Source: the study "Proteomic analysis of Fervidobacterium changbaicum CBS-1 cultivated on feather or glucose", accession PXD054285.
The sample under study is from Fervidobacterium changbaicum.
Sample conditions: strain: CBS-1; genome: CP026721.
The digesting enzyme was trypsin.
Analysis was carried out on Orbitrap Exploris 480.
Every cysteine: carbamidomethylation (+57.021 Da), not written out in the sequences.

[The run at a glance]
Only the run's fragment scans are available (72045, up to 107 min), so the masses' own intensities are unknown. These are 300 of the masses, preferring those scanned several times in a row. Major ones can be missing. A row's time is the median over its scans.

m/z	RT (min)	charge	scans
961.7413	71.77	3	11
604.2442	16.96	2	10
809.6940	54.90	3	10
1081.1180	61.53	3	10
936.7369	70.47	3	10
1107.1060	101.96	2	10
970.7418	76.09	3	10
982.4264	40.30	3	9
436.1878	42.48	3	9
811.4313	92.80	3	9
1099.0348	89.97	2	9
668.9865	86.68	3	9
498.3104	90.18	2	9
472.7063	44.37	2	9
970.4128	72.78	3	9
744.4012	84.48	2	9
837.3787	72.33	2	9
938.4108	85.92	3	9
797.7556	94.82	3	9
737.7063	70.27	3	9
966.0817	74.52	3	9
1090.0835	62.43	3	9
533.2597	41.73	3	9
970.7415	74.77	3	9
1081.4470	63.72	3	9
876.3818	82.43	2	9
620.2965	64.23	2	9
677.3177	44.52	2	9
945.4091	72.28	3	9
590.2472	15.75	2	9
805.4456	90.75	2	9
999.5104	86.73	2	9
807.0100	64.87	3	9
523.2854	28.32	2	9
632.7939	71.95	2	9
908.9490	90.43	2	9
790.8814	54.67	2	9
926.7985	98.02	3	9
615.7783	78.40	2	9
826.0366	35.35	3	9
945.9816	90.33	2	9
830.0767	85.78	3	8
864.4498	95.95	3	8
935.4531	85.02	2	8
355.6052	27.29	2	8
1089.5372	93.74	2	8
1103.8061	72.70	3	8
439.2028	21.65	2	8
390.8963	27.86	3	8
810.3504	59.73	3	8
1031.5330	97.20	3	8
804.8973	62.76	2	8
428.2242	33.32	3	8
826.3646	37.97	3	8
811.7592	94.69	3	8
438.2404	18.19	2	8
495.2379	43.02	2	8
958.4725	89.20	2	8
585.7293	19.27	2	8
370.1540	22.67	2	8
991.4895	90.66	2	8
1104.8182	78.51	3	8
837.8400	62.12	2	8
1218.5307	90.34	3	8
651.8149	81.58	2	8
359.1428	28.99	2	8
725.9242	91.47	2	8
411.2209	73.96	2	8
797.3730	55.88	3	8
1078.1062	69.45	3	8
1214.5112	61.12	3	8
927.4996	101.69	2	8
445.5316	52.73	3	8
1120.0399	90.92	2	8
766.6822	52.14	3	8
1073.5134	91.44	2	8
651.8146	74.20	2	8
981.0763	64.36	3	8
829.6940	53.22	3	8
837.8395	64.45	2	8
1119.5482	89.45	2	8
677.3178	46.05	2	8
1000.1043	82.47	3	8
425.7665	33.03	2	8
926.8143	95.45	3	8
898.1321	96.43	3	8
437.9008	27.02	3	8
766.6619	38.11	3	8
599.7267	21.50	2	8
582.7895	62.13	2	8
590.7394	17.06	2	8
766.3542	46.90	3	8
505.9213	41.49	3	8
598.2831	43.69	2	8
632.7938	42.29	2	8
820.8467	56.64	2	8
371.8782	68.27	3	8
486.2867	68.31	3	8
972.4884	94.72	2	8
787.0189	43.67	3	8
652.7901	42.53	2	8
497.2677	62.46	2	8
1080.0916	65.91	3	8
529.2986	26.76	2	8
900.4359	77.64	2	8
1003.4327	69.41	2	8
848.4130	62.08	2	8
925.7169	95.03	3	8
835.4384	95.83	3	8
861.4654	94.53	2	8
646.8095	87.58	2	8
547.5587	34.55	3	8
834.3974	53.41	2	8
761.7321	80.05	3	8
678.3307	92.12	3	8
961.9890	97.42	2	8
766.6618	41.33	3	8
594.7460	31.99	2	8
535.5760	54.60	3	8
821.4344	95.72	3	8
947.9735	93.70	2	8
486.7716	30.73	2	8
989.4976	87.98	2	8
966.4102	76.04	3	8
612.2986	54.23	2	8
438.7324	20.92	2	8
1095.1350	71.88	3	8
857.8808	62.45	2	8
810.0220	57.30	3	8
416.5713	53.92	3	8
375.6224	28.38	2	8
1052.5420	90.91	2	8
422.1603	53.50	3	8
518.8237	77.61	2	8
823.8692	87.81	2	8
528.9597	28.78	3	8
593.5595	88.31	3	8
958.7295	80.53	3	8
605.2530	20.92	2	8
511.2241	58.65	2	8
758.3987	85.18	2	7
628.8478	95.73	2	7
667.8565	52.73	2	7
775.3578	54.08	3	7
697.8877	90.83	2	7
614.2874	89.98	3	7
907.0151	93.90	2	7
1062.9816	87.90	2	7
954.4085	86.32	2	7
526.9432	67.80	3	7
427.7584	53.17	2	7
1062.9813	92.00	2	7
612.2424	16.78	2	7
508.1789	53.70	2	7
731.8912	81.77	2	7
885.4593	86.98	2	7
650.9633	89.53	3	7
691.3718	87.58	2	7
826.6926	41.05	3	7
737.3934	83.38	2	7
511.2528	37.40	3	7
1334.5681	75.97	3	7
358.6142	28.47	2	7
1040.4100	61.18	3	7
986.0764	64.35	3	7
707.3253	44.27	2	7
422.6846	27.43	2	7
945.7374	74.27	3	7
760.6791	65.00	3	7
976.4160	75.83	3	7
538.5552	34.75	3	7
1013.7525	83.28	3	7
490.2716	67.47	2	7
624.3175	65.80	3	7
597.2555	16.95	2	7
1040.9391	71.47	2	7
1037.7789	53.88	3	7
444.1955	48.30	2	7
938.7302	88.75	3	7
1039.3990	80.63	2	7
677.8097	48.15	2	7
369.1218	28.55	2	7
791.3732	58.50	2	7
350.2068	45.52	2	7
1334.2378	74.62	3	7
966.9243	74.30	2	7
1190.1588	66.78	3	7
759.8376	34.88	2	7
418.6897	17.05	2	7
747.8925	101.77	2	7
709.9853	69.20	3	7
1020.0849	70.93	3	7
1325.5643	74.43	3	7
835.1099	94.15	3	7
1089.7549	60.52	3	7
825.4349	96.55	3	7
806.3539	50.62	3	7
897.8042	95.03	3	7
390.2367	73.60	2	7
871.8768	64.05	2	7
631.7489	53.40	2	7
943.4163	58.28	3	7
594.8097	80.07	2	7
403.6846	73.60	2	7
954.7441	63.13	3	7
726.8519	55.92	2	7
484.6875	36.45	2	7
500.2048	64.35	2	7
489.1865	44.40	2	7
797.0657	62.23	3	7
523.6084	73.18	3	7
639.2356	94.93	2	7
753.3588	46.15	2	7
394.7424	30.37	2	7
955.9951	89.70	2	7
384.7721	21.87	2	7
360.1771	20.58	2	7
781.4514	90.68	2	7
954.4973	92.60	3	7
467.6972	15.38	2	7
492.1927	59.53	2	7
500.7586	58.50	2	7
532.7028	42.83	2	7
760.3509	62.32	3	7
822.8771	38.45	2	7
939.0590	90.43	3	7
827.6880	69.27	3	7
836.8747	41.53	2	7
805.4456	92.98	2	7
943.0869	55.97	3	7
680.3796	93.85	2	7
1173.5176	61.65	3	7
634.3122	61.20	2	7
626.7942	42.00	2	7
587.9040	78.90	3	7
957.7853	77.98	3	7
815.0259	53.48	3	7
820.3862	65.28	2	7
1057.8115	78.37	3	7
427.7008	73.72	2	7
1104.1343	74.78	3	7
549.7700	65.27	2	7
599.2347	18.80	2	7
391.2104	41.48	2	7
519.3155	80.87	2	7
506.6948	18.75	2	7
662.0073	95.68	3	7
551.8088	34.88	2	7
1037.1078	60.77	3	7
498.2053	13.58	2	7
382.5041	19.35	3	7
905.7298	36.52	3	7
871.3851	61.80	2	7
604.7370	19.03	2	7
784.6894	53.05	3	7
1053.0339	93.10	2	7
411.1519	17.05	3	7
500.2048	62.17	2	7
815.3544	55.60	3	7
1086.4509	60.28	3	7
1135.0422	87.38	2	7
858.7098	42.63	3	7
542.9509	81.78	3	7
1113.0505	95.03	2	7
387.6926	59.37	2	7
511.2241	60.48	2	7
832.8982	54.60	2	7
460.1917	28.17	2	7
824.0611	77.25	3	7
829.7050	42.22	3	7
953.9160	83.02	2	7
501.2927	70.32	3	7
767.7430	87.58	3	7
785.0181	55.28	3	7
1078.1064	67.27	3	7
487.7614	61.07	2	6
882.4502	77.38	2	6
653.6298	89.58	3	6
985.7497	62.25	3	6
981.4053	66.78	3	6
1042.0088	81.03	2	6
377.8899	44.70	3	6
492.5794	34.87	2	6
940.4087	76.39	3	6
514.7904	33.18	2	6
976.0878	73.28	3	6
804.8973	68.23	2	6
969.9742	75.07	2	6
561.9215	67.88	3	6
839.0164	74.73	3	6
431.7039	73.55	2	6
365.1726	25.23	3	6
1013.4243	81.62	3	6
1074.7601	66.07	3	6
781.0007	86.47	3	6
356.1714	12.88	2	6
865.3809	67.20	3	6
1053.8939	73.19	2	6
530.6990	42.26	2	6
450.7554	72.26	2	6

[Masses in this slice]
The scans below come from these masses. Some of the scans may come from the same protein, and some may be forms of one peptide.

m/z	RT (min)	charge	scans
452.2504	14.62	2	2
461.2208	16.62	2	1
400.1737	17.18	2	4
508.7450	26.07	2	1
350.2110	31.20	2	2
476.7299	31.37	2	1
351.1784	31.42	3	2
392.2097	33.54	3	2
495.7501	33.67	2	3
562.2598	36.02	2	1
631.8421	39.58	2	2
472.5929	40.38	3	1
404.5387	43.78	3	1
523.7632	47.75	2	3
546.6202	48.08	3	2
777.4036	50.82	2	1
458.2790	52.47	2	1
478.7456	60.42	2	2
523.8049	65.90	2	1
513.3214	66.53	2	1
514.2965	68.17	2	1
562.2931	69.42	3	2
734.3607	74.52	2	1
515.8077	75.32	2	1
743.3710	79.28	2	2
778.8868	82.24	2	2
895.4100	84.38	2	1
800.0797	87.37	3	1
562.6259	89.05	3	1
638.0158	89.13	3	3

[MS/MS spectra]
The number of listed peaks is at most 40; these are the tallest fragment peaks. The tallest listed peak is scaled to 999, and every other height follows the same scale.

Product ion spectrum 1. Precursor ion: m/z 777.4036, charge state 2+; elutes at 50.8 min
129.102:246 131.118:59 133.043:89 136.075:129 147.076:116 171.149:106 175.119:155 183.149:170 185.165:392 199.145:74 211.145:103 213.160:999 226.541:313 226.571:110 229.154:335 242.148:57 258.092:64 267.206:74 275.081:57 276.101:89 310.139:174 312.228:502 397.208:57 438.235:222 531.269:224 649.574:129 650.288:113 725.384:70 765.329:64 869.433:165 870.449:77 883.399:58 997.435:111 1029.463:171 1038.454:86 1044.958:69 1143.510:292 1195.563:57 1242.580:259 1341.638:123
Interpretation: VLVVNCGSSSIKYQ
Probability correct: 99%
Annotation: 133.04 imm(C(cam)); 136.08 imm(Y); 147.08 y1+; 171.15 internal VV-CO; 185.17 a2+; 199.15 internal VV; 213.16 b2+; 275.08 internal NC; 310.14 y2+; 312.23 b3+; 438.24 y3+; 725.38 y6+; 869.43 y8+; 1029.46 y9+; 1143.51 y10+; 1242.58 y11+; 1341.64 y12+

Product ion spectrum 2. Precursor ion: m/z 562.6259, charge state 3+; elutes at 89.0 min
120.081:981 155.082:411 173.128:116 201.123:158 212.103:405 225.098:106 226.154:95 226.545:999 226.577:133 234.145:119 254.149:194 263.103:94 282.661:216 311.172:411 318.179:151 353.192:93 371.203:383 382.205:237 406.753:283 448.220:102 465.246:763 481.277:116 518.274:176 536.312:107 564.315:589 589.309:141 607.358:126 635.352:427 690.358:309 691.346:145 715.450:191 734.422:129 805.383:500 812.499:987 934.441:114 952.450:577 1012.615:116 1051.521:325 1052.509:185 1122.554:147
Interpretation: PGVPNVAVFDTAFHSK
Probability correct: 99%
Annotation: 120.08 imm(F); 155.08 b2+; 212.10 internal PN; 225.10 internal HS; 226.15 a3+; 234.15 y2+; 254.15 b3+; 263.10 internal FD; 311.17 internal VPN; 318.18 internal AVF; 353.19 y3-H2O+; 371.20 y3+; 382.21 internal PNVA; 448.22 b5-NH3+; 465.25 b5+; 481.28 internal PNVAV; 518.27 y4+; 564.32 b6+; 589.31 y5+; 607.36 a7+; 635.35 b7+; 690.36 y6+; 734.42 b8+; 805.38 y7+; 934.44 y8-H2O+; 952.45 y8+; 1051.52 y9+; 1122.55 y10+

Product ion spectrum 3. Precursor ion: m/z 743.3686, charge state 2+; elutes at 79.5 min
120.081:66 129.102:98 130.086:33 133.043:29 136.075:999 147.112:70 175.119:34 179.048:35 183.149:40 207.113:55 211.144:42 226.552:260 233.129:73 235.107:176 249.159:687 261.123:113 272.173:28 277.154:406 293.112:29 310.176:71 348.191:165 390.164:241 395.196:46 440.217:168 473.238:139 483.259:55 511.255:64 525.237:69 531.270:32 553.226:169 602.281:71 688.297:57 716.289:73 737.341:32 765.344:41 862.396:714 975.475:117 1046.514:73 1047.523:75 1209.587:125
Interpretation: YLYAIPYEYYK
Probability correct: 99%
Annotation: 129.10 y1-H2O+; 130.09 y1-NH3+; 136.08 imm(Y); 147.11 y1+; 183.15 internal IP-CO; 207.11 internal YA-CO; 211.14 internal IP; 233.13 internal PY-CO; 235.11 internal YA; 249.16 a2+; 261.12 internal PY; 277.15 b2+; 293.11 internal YE; 310.18 y2+; 348.19 internal LYA; 390.16 internal PYE; 440.22 b3+; 473.24 y3+; 483.26 a4+; 511.26 b4+; 553.23 internal PYEY; 602.28 y4+; 716.29 internal PYEYY; 765.34 y5+; 862.40 y6+; 975.48 y7+; 1046.51 y8+; 1047.52 y8+ iso1; 1209.59 y9+

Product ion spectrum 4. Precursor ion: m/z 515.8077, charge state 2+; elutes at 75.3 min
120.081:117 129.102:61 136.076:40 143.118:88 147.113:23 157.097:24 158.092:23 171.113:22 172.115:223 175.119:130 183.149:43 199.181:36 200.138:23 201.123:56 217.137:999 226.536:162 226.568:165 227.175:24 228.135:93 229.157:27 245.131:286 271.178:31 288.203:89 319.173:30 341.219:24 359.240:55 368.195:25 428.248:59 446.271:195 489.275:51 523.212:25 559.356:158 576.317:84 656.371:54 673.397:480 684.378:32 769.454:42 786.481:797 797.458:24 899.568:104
Interpretation: MIINLSAIR
Probability correct: 99%
Annotation: 158.09 y1-NH3+; 175.12 y1+; 199.18 internal II-CO; 200.14 internal IN-CO; 201.12 internal LS; 217.14 a2+; 227.18 internal II; 228.14 internal IN; 245.13 b2+; 271.18 y2-NH3+; 288.20 y2+; 341.22 internal IIN; 359.24 y3+; 428.25 internal INLS; 446.27 y4+; 559.36 y5+; 656.37 y6-NH3+; 673.40 y6+; 769.45 y7-NH3+; 786.48 y7+; 899.57 y8+

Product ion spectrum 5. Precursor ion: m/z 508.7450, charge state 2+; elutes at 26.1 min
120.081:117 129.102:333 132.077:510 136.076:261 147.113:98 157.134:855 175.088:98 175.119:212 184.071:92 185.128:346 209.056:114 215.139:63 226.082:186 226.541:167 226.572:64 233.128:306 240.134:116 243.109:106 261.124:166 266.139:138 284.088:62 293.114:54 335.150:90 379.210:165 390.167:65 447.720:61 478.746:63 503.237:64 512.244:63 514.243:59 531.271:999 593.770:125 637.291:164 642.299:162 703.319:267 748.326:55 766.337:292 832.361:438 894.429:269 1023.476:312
Interpretation: ALEGDPVCR
Probability correct: 99%
Annotation: 157.13 a2+; 175.12 y1+; 185.13 b2+; 266.14 y4++; 335.15 y2+; 514.24 y4-NH3+; 531.27 y4+; 703.32 y6+; 832.36 y7+

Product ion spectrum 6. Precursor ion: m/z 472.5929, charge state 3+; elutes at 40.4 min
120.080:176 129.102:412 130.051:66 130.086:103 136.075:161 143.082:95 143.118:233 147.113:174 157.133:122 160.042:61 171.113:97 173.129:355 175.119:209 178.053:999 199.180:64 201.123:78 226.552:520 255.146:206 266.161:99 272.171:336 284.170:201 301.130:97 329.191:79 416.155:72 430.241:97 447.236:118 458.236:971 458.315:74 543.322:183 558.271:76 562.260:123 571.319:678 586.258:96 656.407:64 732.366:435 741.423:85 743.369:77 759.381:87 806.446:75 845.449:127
Interpretation: RTAEILGLDYHK
Probability correct: 99%
Annotation: 129.10 y1-H2O+; 130.09 y1-NH3+; 136.08 imm(Y); 147.11 y1+; 266.16 y2-H2O+; 284.17 y2+; 329.19 b3+; 416.16 internal DYH; 430.24 a4+; 447.24 y3+; 458.24 b4+; 543.32 a5+; 562.26 y4+; 571.32 b5+; 732.37 y6+; 741.42 b7+; 845.45 y7+

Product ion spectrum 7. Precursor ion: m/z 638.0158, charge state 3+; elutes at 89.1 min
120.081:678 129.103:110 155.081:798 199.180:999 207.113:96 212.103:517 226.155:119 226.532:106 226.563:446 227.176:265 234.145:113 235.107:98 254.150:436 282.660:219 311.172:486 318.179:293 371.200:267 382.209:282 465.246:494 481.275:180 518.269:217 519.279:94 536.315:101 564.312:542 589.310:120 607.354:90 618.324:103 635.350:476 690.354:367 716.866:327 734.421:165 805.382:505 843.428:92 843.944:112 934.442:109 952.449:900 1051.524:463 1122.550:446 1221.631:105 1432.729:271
Against scan 2, this peptide measures about 226.17 Da heavier. Shared peaks include scan 2's y3+, y4+, y5+, y6+, y7+, y8+, y9+ and y10+.
Interpretation: LLPGVPNVAVFDTAFHSK
Probability correct: 99%
Annotation: 120.08 imm(F); 129.10 y1-H2O+; 155.08 internal PG; 199.18 a2+; 212.10 internal PN; 227.18 b2+; 234.15 y2+; 254.15 internal PGV; 311.17 internal VPN; 318.18 internal AVF; 371.20 y3+; 382.21 internal PNVA; 465.25 internal PGVPN; 481.28 internal PNVAV; 518.27 y4+; 564.31 internal PGVPNV; 589.31 y5+; 690.35 y6+; 716.87 y13++; 805.38 y7+; 843.43 y16++; 934.44 y8-H2O+; 952.45 y8+; 1051.52 y9+; 1122.55 y10+; 1221.63 y11+; 1432.73 y13+

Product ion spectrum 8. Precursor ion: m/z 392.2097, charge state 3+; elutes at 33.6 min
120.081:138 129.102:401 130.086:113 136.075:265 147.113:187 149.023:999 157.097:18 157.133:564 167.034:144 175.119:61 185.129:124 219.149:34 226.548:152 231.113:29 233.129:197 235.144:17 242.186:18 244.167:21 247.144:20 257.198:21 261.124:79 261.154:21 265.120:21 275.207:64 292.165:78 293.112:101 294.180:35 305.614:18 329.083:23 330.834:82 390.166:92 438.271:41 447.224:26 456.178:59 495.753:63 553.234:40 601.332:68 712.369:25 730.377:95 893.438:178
Interpretation: AIPYEYYKK
Probability correct: 99%
Annotation: 129.10 y1-H2O+; 130.09 y1-NH3+; 136.08 imm(Y); 147.11 y1+; 157.13 a2+; 185.13 b2+; 257.20 y2-H2O+; 275.21 y2+; 330.83 y7+++; 390.17 internal PYE; 438.27 y3+; 447.22 y6++; 456.18 internal YEY; 495.75 y7++; 601.33 y4+; 712.37 y5-H2O+; 730.38 y5+; 893.44 y6+

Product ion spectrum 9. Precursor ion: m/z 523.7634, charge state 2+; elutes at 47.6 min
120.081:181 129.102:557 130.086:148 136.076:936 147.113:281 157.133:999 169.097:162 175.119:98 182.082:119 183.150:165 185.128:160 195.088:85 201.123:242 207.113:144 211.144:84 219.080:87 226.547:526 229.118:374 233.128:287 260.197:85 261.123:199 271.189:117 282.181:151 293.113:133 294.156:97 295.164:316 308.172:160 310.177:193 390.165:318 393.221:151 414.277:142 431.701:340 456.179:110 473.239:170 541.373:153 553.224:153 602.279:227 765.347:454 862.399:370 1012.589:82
Compared with scan 8, this peptide measures about 128.10 Da lighter. Shared peaks include that scan's b2+ and y1+. Shifted by that mass, divided by the ion's charge: that scan's y3+ to 310.18 (y2+ here), y4+ to 473.24 (y3+ here), y5+ to 602.28 (y4+ here), y6+ to 765.35 (y5+ here), y7++ to 431.70 (y6++ here).
Interpretation: AIPYEYYK
Probability correct: 99%
Annotation: 129.10 y1-H2O+; 130.09 y1-NH3+; 136.08 imm(Y); 147.11 y1+; 157.13 a2+; 183.15 internal IP-CO; 185.13 b2+; 211.14 internal IP; 233.13 internal PY-CO; 261.12 internal PY; 282.18 b3+; 293.11 internal YE; 310.18 y2+; 390.17 internal PYE; 431.70 y6++; 456.18 internal YEY; 473.24 y3+; 602.28 y4+; 765.35 y5+; 862.40 y6+

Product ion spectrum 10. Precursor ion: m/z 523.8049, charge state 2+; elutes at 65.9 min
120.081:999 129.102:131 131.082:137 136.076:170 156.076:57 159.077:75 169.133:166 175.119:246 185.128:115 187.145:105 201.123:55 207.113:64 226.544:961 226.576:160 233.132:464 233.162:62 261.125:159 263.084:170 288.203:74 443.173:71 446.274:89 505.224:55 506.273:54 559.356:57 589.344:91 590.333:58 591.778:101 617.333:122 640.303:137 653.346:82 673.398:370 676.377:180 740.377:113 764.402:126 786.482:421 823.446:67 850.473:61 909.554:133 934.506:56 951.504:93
Relative to scan 4, the neutral mass is about 15.99 Da heavier. Shared peaks include that scan's y1+, y2+, y4+, y5+, y6+ and y7+. Moved by the same mass: scan 4's b2+ to 261.13.
Interpretation: M[+15.9949]IINLSAIR
Probability correct: 99%
Annotation: 175.12 y1+; 233.13 a2+; 261.13 b2+; 288.20 y2+; 446.27 y4+; 559.36 y5+; 673.40 y6+; 786.48 y7+

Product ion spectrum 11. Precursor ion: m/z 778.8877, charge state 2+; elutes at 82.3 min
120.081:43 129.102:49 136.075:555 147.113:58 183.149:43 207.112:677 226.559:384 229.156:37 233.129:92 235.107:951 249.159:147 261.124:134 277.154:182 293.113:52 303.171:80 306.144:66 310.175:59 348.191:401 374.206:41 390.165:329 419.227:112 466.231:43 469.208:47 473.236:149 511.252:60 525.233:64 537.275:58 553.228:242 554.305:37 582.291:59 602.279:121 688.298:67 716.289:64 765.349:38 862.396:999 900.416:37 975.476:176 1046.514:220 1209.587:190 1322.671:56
Compared with scan 3, this peptide measures about 71.04 Da heavier. Shared peaks include that scan's y2+, y3+, y4+, y5+, y6+, y7+, y8+ and y9+. Moved by the same mass: scan 3's b2+ to 348.19 (b3+ here), b3+ to 511.25 (b4+ here), b4+ to 582.29 (b5+ here).
Interpretation: AYLYAIPYEYYK
Probability correct: 99%
Annotation: 129.10 y1-H2O+; 136.08 imm(Y); 147.11 y1+; 207.11 a2+; 233.13 internal PY-CO; 235.11 b2+; 249.16 internal YL-CO; 261.12 internal PY; 277.15 internal YL; 293.11 internal YE; 310.18 y2+; 348.19 b3+; 374.21 internal IPY; 390.17 internal PYE; 473.24 y3+; 511.25 b4+; 553.23 internal PYEY; 582.29 b5+; 602.28 y4+; 716.29 internal PYEYY; 765.35 y5+; 862.40 y6+; 975.48 y7+; 1046.51 y8+; 1209.59 y9+; 1322.67 y10+

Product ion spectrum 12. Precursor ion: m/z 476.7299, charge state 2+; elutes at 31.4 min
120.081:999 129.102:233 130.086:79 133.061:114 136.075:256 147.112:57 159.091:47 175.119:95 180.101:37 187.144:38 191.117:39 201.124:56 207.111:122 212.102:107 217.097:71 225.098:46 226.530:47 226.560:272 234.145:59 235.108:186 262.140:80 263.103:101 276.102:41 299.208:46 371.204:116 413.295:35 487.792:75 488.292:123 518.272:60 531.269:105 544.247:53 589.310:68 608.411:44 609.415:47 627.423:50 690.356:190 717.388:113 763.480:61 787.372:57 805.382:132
Compared with scan 2, this peptide measures about 733.41 Da lighter. The peaks in common include that scan's y2+, y3+, y4+, y5+, y6+ and y7+.
Interpretation: FDTAFHSK
Probability correct: 99%
Annotation: 120.08 imm(F); 129.10 y1-H2O+; 130.09 y1-NH3+; 147.11 y1+; 225.10 internal HS; 234.15 y2+; 235.11 a2+; 263.10 b2+; 371.20 y3+; 518.27 y4+; 589.31 y5+; 690.36 y6+; 787.37 y7-H2O+; 805.38 y7+

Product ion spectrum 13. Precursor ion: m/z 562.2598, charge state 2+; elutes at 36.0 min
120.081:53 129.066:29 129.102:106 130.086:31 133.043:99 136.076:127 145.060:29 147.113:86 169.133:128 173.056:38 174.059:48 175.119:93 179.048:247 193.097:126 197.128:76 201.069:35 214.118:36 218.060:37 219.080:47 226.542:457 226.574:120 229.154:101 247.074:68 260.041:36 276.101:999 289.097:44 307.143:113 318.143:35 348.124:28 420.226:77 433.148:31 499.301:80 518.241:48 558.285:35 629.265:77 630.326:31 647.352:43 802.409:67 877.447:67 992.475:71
Interpretation: MDTEQVLCK
Probability correct: 99%
Annotation: 129.10 y1-H2O+; 130.09 y1-NH3+; 133.04 imm(C(cam)); 147.11 y1+; 219.08 a2+; 247.07 b2+; 307.14 y2+; 348.12 b3+; 420.23 y3+; 630.33 y5-NH3+; 647.35 y5+; 877.45 y7+; 992.48 y8+

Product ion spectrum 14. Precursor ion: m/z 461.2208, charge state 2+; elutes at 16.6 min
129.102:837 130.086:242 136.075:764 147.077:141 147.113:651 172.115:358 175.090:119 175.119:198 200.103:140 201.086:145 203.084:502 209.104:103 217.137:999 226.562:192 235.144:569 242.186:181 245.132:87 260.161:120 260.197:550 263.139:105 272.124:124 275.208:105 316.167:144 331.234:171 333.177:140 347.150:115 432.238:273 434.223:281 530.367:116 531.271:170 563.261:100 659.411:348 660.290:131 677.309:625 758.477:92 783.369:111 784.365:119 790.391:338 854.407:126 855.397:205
Interpretation: MLNETGEK
Probability correct: 99%
Annotation: 129.10 y1-H2O+; 130.09 y1-NH3+; 147.11 y1+; 209.10 y4-NH3++; 217.14 a2+; 245.13 b2+; 333.18 y3+; 434.22 y4+; 563.26 y5+; 677.31 y6+; 790.39 y7+

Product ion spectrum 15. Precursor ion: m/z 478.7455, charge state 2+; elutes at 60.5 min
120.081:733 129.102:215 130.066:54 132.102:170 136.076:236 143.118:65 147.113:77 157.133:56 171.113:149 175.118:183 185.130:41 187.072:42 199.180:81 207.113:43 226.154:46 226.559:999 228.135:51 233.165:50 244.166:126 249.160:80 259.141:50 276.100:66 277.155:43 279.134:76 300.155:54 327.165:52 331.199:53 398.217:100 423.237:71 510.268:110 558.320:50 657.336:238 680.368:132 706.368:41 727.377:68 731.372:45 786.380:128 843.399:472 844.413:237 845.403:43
Interpretation: LGEFSFTR
Probability correct: 99%
Annotation: 120.08 imm(F); 143.12 a2+; 171.11 b2+; 175.12 y1+; 187.07 internal GE; 259.14 y2-NH3+; 300.16 b3+; 423.24 y3+; 510.27 y4+; 657.34 y5+; 786.38 y6+; 843.40 y7+

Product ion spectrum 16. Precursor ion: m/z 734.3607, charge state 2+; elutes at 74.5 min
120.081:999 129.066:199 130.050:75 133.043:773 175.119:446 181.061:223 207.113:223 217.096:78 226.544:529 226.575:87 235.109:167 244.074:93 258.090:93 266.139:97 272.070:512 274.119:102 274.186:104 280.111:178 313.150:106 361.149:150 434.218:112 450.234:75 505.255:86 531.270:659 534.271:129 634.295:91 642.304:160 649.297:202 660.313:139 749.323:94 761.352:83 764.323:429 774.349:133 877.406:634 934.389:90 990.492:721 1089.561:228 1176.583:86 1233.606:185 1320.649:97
Interpretation: FSGSVLIDDEVMR
Probability correct: 99%
Annotation: 120.08 imm(F); 175.12 y1+; 207.11 a2+; 217.10 b2-H2O+; 235.11 b2+; 274.12 b3-H2O+; 361.15 b4-H2O+; 534.27 y4+; 649.30 y5+; 764.32 y6+; 877.41 y7+; 990.49 y8+; 1089.56 y9+; 1176.58 y10+; 1233.61 y11+; 1320.65 y12+

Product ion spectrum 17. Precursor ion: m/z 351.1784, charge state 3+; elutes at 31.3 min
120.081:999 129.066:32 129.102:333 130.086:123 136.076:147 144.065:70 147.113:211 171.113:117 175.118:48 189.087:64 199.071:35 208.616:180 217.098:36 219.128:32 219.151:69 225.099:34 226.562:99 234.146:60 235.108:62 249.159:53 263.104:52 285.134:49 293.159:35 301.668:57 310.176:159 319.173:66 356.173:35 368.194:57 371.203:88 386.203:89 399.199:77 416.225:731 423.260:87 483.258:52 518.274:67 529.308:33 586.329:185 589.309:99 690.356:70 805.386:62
Compared with scan 12, this peptide measures about 99.07 Da heavier. Recurring here: that scan's y1+, y2+, y3+, y4+, y5+, y6+ and y7+.
Interpretation: VFDTAFHSK
Probability correct: 99%
Annotation: 120.08 imm(F); 129.10 y1-H2O+; 130.09 y1-NH3+; 147.11 y1+; 219.15 a2+; 234.15 y2+; 356.17 internal AFH; 371.20 y3+; 518.27 y4+; 589.31 y5+; 690.36 y6+; 805.39 y7+

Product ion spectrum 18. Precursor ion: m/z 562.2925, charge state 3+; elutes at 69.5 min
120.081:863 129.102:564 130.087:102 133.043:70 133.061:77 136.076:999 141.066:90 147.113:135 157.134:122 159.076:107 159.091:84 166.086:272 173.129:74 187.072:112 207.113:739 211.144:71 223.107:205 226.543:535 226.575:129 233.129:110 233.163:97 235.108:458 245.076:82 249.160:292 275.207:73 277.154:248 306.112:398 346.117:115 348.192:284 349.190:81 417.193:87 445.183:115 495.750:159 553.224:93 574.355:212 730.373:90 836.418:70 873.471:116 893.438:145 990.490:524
Against scan 11, this peptide measures about 128.09 Da heavier. The peaks in common include scan 11's b2+, b3+ and y1+. Moved by the same mass: scan 11's y4+ to 730.37 (y5+ here), y5+ to 893.44 (y6+ here), y6+ to 990.49 (y7+ here).
Interpretation: AYLYAIPYEYYKK
Probability correct: 99%
Annotation: 129.10 y1-H2O+; 130.09 y1-NH3+; 136.08 imm(Y); 147.11 y1+; 207.11 a2+; 211.14 internal IP; 235.11 b2+; 249.16 internal YL-CO; 275.21 y2+; 277.15 internal YL; 348.19 b3+; 495.75 y7++; 730.37 y5+; 893.44 y6+; 990.49 y7+

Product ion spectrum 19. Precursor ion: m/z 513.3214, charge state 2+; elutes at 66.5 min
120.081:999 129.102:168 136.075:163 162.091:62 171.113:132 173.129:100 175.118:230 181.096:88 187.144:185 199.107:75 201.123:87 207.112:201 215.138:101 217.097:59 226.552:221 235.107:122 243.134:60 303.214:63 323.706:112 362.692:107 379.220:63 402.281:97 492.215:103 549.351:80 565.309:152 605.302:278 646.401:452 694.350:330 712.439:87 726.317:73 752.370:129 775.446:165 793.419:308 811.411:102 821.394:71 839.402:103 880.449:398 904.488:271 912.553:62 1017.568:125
Interpretation: LSLGNPLIAK
Probability correct: 90%
Annotation: 129.10 y1-H2O+; 173.13 a2+; 201.12 b2+; 565.31 b6-NH3+; 712.44 y7+; 912.55 y9+

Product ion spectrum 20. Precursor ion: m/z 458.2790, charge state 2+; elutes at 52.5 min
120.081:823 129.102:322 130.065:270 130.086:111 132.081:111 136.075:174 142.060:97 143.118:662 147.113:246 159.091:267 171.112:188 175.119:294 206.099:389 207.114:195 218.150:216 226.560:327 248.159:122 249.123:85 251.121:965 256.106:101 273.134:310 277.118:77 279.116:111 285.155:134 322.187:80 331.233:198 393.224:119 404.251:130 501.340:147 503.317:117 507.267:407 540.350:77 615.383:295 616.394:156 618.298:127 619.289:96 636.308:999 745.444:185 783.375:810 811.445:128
Interpretation: GIELVGVTK
Probability correct: 99%
Annotation: 129.10 y1-H2O+; 130.09 y1-NH3+; 143.12 a2+; 147.11 y1+; 171.11 b2+; 248.16 y2+; 404.25 y4+; 503.32 y5+; 616.39 y6+; 745.44 y7+

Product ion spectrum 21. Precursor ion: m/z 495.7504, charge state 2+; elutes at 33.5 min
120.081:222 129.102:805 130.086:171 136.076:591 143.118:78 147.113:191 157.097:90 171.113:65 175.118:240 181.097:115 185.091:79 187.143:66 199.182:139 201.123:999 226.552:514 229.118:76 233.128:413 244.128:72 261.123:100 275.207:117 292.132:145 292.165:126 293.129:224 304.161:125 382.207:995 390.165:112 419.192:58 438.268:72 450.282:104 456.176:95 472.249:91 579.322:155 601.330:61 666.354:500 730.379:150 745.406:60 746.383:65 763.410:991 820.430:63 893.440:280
Against scan 8, this peptide measures about 184.12 Da lighter. The peaks in common include that scan's y1+, y2+, y3+, y4+, y5+ and y6+.
Interpretation: PYEYYKK
Probability correct: 99%
Annotation: 129.10 y1-H2O+; 130.09 y1-NH3+; 136.08 imm(Y); 147.11 y1+; 233.13 a2+; 261.12 b2+; 275.21 y2+; 390.17 b3+; 438.27 y3+; 456.18 internal YEY; 601.33 y4+; 730.38 y5+; 893.44 y6+

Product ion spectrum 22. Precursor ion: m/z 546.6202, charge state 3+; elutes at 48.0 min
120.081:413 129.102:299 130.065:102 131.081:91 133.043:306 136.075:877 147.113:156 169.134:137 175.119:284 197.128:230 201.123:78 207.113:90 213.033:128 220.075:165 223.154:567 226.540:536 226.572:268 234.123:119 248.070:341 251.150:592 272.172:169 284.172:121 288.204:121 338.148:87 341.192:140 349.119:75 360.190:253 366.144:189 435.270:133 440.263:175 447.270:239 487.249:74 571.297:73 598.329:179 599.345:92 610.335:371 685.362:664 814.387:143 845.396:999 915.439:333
Interpretation: HIPVYITENMVGHK
Probability correct: 99%
Annotation: 129.10 y1-H2O+; 136.08 imm(Y); 147.11 y1+; 169.13 internal PV-CO; 197.13 internal PV; 223.15 a2+; 251.15 b2+; 284.17 y2+; 341.19 y3+; 360.19 internal PVY; 440.26 y4+; 447.27 b4+; 571.30 y5+; 610.34 b5+; 814.39 y7+; 915.44 y8+

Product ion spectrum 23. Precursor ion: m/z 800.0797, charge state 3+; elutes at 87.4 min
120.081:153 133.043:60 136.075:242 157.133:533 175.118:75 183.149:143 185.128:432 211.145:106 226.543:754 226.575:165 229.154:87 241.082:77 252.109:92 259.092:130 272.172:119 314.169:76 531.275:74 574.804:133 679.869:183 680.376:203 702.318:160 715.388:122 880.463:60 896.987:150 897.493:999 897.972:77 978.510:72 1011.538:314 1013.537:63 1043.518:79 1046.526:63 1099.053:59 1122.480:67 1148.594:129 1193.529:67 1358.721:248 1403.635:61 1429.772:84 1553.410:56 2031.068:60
Interpretation: ALEEYSYLAPLHNPPNIMGIR
Probability correct: 99%
Annotation: 136.08 imm(Y); 157.13 a2+; 175.12 y1+; 183.15 internal PL-CO; 185.13 b2+; 211.15 internal PL; 241.08 internal EE-H2O; 252.11 internal HN; 259.09 internal EE; 314.17 b3+; 574.80 y10++; 679.87 y12++; 680.38 y12++ iso1; 715.39 y13++; 880.46 y8-NH3+; 896.99 y16++; 897.49 y8+; 978.51 y17++; 1011.54 y9+; 1148.59 y10+; 1358.72 y12+; 1429.77 y13+

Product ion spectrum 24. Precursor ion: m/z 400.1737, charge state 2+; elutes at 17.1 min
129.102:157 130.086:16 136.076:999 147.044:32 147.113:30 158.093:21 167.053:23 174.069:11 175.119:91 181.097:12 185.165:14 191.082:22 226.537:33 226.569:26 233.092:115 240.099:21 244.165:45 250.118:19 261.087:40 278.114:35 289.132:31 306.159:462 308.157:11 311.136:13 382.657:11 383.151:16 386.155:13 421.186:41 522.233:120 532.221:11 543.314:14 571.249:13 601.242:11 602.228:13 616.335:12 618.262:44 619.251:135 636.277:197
Interpretation: GFSSDMR
Probability correct: 90%
Annotation: 158.09 y1-NH3+; 175.12 y1+; 289.13 y2-NH3+; 306.16 y2+; 421.19 y3+

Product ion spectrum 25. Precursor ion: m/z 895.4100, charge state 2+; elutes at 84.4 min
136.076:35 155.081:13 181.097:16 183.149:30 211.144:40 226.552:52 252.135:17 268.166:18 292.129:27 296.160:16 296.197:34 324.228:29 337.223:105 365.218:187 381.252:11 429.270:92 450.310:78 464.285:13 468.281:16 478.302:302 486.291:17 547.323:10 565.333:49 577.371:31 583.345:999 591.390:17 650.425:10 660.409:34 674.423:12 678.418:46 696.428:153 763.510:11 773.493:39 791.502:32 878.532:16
Interpretation: YQFLDMDTEQVLCK
Probability correct: 60%
Not ruled out: anything else (40%)
Annotation: 136.08 imm(Y); 292.13 b2+

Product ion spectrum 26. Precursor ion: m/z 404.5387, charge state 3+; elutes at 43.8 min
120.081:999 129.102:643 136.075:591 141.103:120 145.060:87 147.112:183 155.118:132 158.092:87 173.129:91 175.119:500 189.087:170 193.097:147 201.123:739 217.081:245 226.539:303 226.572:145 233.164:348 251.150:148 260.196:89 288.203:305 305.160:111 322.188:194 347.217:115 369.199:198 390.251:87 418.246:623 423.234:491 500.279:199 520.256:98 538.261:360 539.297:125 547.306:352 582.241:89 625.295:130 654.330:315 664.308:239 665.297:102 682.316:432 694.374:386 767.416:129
Interpretation: DLSEIDAVGHR
Probability correct: 85%
Not ruled out: anything else (15%)
Annotation: 158.09 y1-NH3+; 175.12 y1+; 201.12 a2+; 369.20 y3+; 654.33 y6+; 767.42 y7+

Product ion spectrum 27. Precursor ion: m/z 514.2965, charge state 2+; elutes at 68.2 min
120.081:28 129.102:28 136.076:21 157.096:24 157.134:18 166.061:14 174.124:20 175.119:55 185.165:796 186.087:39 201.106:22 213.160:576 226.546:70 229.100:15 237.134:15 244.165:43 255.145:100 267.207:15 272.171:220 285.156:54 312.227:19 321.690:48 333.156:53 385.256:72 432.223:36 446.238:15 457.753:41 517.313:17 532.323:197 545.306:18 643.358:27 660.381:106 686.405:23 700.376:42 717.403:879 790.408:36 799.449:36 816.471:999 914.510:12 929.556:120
Interpretation: IPMLSEIPK
Probability correct: 90%
Annotation: 129.10 y1-H2O+; 244.17 y2+; 457.75 y8++; 686.41 y6+; 799.45 y7-H2O+; 914.51 y8+

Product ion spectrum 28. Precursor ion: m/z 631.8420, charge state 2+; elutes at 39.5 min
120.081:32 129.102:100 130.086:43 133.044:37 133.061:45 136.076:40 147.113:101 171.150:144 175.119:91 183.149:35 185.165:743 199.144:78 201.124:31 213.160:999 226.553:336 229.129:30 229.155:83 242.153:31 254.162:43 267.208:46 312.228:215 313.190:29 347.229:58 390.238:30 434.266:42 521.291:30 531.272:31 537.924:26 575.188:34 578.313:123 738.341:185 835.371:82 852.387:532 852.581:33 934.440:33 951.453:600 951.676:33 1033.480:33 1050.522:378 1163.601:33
Compared with scan 1, the neutral mass is about 291.12 Da lighter. Shared peaks include that scan's b2+ and b3+. Moved by the same mass: scan 1's y3+ to 147.11 (y1+ here), y8+ to 578.31 (y6+ here), y9+ to 738.34 (y7+ here), y10+ to 852.39 (y8+ here), y11+ to 951.45 (y9+ here).
Interpretation: VLVVNCGSSSIK
Probability correct: 99%
Annotation: 129.10 y1-H2O+; 130.09 y1-NH3+; 133.04 imm(C(cam)); 147.11 y1+; 171.15 internal VV-CO; 185.17 a2+; 199.14 internal VV; 201.12 internal SI; 213.16 b2+; 312.23 b3+; 347.23 y3+; 521.29 y5+; 578.31 y6+; 738.34 y7+; 852.39 y8+; 951.45 y9+; 1050.52 y10+; 1163.60 y11+

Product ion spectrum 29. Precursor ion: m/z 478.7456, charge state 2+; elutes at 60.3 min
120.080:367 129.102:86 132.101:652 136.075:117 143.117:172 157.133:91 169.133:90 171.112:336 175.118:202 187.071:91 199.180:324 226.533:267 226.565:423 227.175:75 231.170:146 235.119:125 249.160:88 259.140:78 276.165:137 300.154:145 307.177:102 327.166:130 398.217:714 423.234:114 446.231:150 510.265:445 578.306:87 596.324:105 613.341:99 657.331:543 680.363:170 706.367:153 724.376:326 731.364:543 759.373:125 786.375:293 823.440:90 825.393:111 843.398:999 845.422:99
The same precursor as scan 15 and at about the same time. Recurring here: that scan's b2+, b3+, y1+, y3+, y4+, y5+, y6+ and y7+.
Interpretation: LGEFSFTR
Probability correct: 99%
Annotation: 120.08 imm(F); 143.12 a2+; 171.11 b2+; 175.12 y1+; 187.07 internal GE; 259.14 y2-NH3+; 276.17 y2+; 300.15 b3+; 423.23 y3+; 510.27 y4+; 657.33 y5+; 786.38 y6+; 825.39 y7-H2O+; 843.40 y7+

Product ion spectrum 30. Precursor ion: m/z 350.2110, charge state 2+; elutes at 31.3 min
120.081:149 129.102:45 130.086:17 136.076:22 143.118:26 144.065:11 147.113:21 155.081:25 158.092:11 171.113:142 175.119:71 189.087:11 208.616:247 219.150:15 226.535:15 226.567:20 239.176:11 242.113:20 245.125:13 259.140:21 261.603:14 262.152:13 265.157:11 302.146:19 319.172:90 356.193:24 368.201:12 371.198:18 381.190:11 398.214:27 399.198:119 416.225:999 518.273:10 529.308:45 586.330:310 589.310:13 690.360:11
Interpretation: IGIPGSR
Probability correct: 99%
Annotation: 143.12 a2+; 155.08 internal PG; 158.09 y1-NH3+; 171.11 b2+; 175.12 y1+; 208.62 y4++; 242.11 internal PGS; 245.13 y2-NH3+; 262.15 y2+; 265.16 y5++; 302.15 y3-NH3+; 319.17 y3+; 398.21 y4-H2O+; 399.20 y4-NH3+; 416.23 y4+; 529.31 y5+; 586.33 y6+

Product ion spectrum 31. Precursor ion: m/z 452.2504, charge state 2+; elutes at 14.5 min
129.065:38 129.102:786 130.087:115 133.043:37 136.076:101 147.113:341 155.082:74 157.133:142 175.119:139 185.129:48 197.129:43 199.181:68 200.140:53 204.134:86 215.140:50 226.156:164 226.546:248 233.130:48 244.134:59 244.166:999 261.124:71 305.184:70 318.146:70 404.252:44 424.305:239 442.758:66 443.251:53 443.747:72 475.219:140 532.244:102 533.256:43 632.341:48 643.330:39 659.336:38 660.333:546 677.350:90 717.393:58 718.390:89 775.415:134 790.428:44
Interpretation: KGPYVDPK
Probability correct: 85%
Not ruled out: anything else (15%)
Annotation: 129.10 y1-H2O+; 130.09 y1-NH3+; 136.08 imm(Y); 147.11 y1+; 226.16 y2-H2O+; 244.17 y2+; 318.15 internal GPY; 443.25 p-H2O++; 475.22 internal PYVD; 632.34 a6+; 660.33 b6+; 718.39 y6+

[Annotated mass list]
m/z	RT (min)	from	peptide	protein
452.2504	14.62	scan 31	KGPYVDPK	rpsS
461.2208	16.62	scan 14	MLNETGEK	rpsS
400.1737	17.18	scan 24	GFSSDMR	ackA
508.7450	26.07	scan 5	ALEGDPVCR	ackA
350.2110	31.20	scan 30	IGIPGSR	ackA
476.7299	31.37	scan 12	FDTAFHSK	ackA
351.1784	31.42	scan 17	VFDTAFHSK	ackA
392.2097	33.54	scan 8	AIPYEYYKK	ackA
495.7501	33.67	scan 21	PYEYYKK	ackA
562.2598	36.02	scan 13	MDTEQVLCK	ackA
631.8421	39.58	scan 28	VLVVNCGSSSIK	ackA
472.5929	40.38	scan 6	RTAEILGLDYHK	ackA
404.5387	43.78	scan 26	DLSEIDAVGHR	ackA
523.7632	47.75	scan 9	AIPYEYYK	ackA
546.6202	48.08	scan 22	HIPVYITENMVGHK	rpsS
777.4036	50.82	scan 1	VLVVNCGSSSIKYQ	ackA
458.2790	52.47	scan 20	GIELVGVTK	Alanine/ornithine racemase family PLP-dependent enzyme (A0ABX5QQ99)
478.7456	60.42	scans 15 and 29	LGEFSFTR	rpsS
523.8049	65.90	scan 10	M[+15.9949]IINLSAIR	Alanine/ornithine racemase family PLP-dependent enzyme (A0ABX5QQ99)
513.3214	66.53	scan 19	LSLGNPLIAK	Alanine/ornithine racemase family PLP-dependent enzyme (A0ABX5QQ99)
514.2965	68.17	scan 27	IPMLSEIPK	Alanine/ornithine racemase family PLP-dependent enzyme (A0ABX5QQ99)
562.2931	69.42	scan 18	AYLYAIPYEYYKK	ackA
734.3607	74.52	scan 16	FSGSVLIDDEVMR	ackA
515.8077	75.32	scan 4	MIINLSAIR	Alanine/ornithine racemase family PLP-dependent enzyme (A0ABX5QQ99)
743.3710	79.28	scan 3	YLYAIPYEYYK	ackA
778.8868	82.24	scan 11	AYLYAIPYEYYK	ackA
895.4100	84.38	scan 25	YQFLDMDTEQVLCK (uncertain)	ackA, if the peptide is right
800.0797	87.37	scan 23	ALEEYSYLAPLHNPPNIMGIR	ackA
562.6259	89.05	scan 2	PGVPNVAVFDTAFHSK	ackA
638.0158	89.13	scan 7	LLPGVPNVAVFDTAFHSK	ackA

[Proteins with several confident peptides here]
- Scans 1, 2, 3, 5, 6, 7, 8, 9, 11, 12, 13, 16, 17, 18, 21, 23, 24, 26, 28 and 30: 20 peptides of Acetate kinase (ackA, A0ABX5QPL8). These scans cover residues 3-16, 20-28, 34-40, 80-90, 98-131, 136-153, 158-170, 189-200, 279-285 and 291-299 of its 406 residues. Scan 25 may belong here too.
- Scans 4, 10, 19, 20 and 27: 4 peptides of Alanine/ornithine racemase family PLP-dependent enzyme (CBS1_02095, A0ABX5QQ99). These scans cover residues 10-18, 32-50 and 85-93 of its 361 residues.
- Scans 14, 15, 22, 29 and 31: 4 peptides of Small ribosomal subunit protein uS19 (rpsS, A0ABX5QRP2). These scans cover residues 7-14, 21-28 and 57-78 of its 95 residues.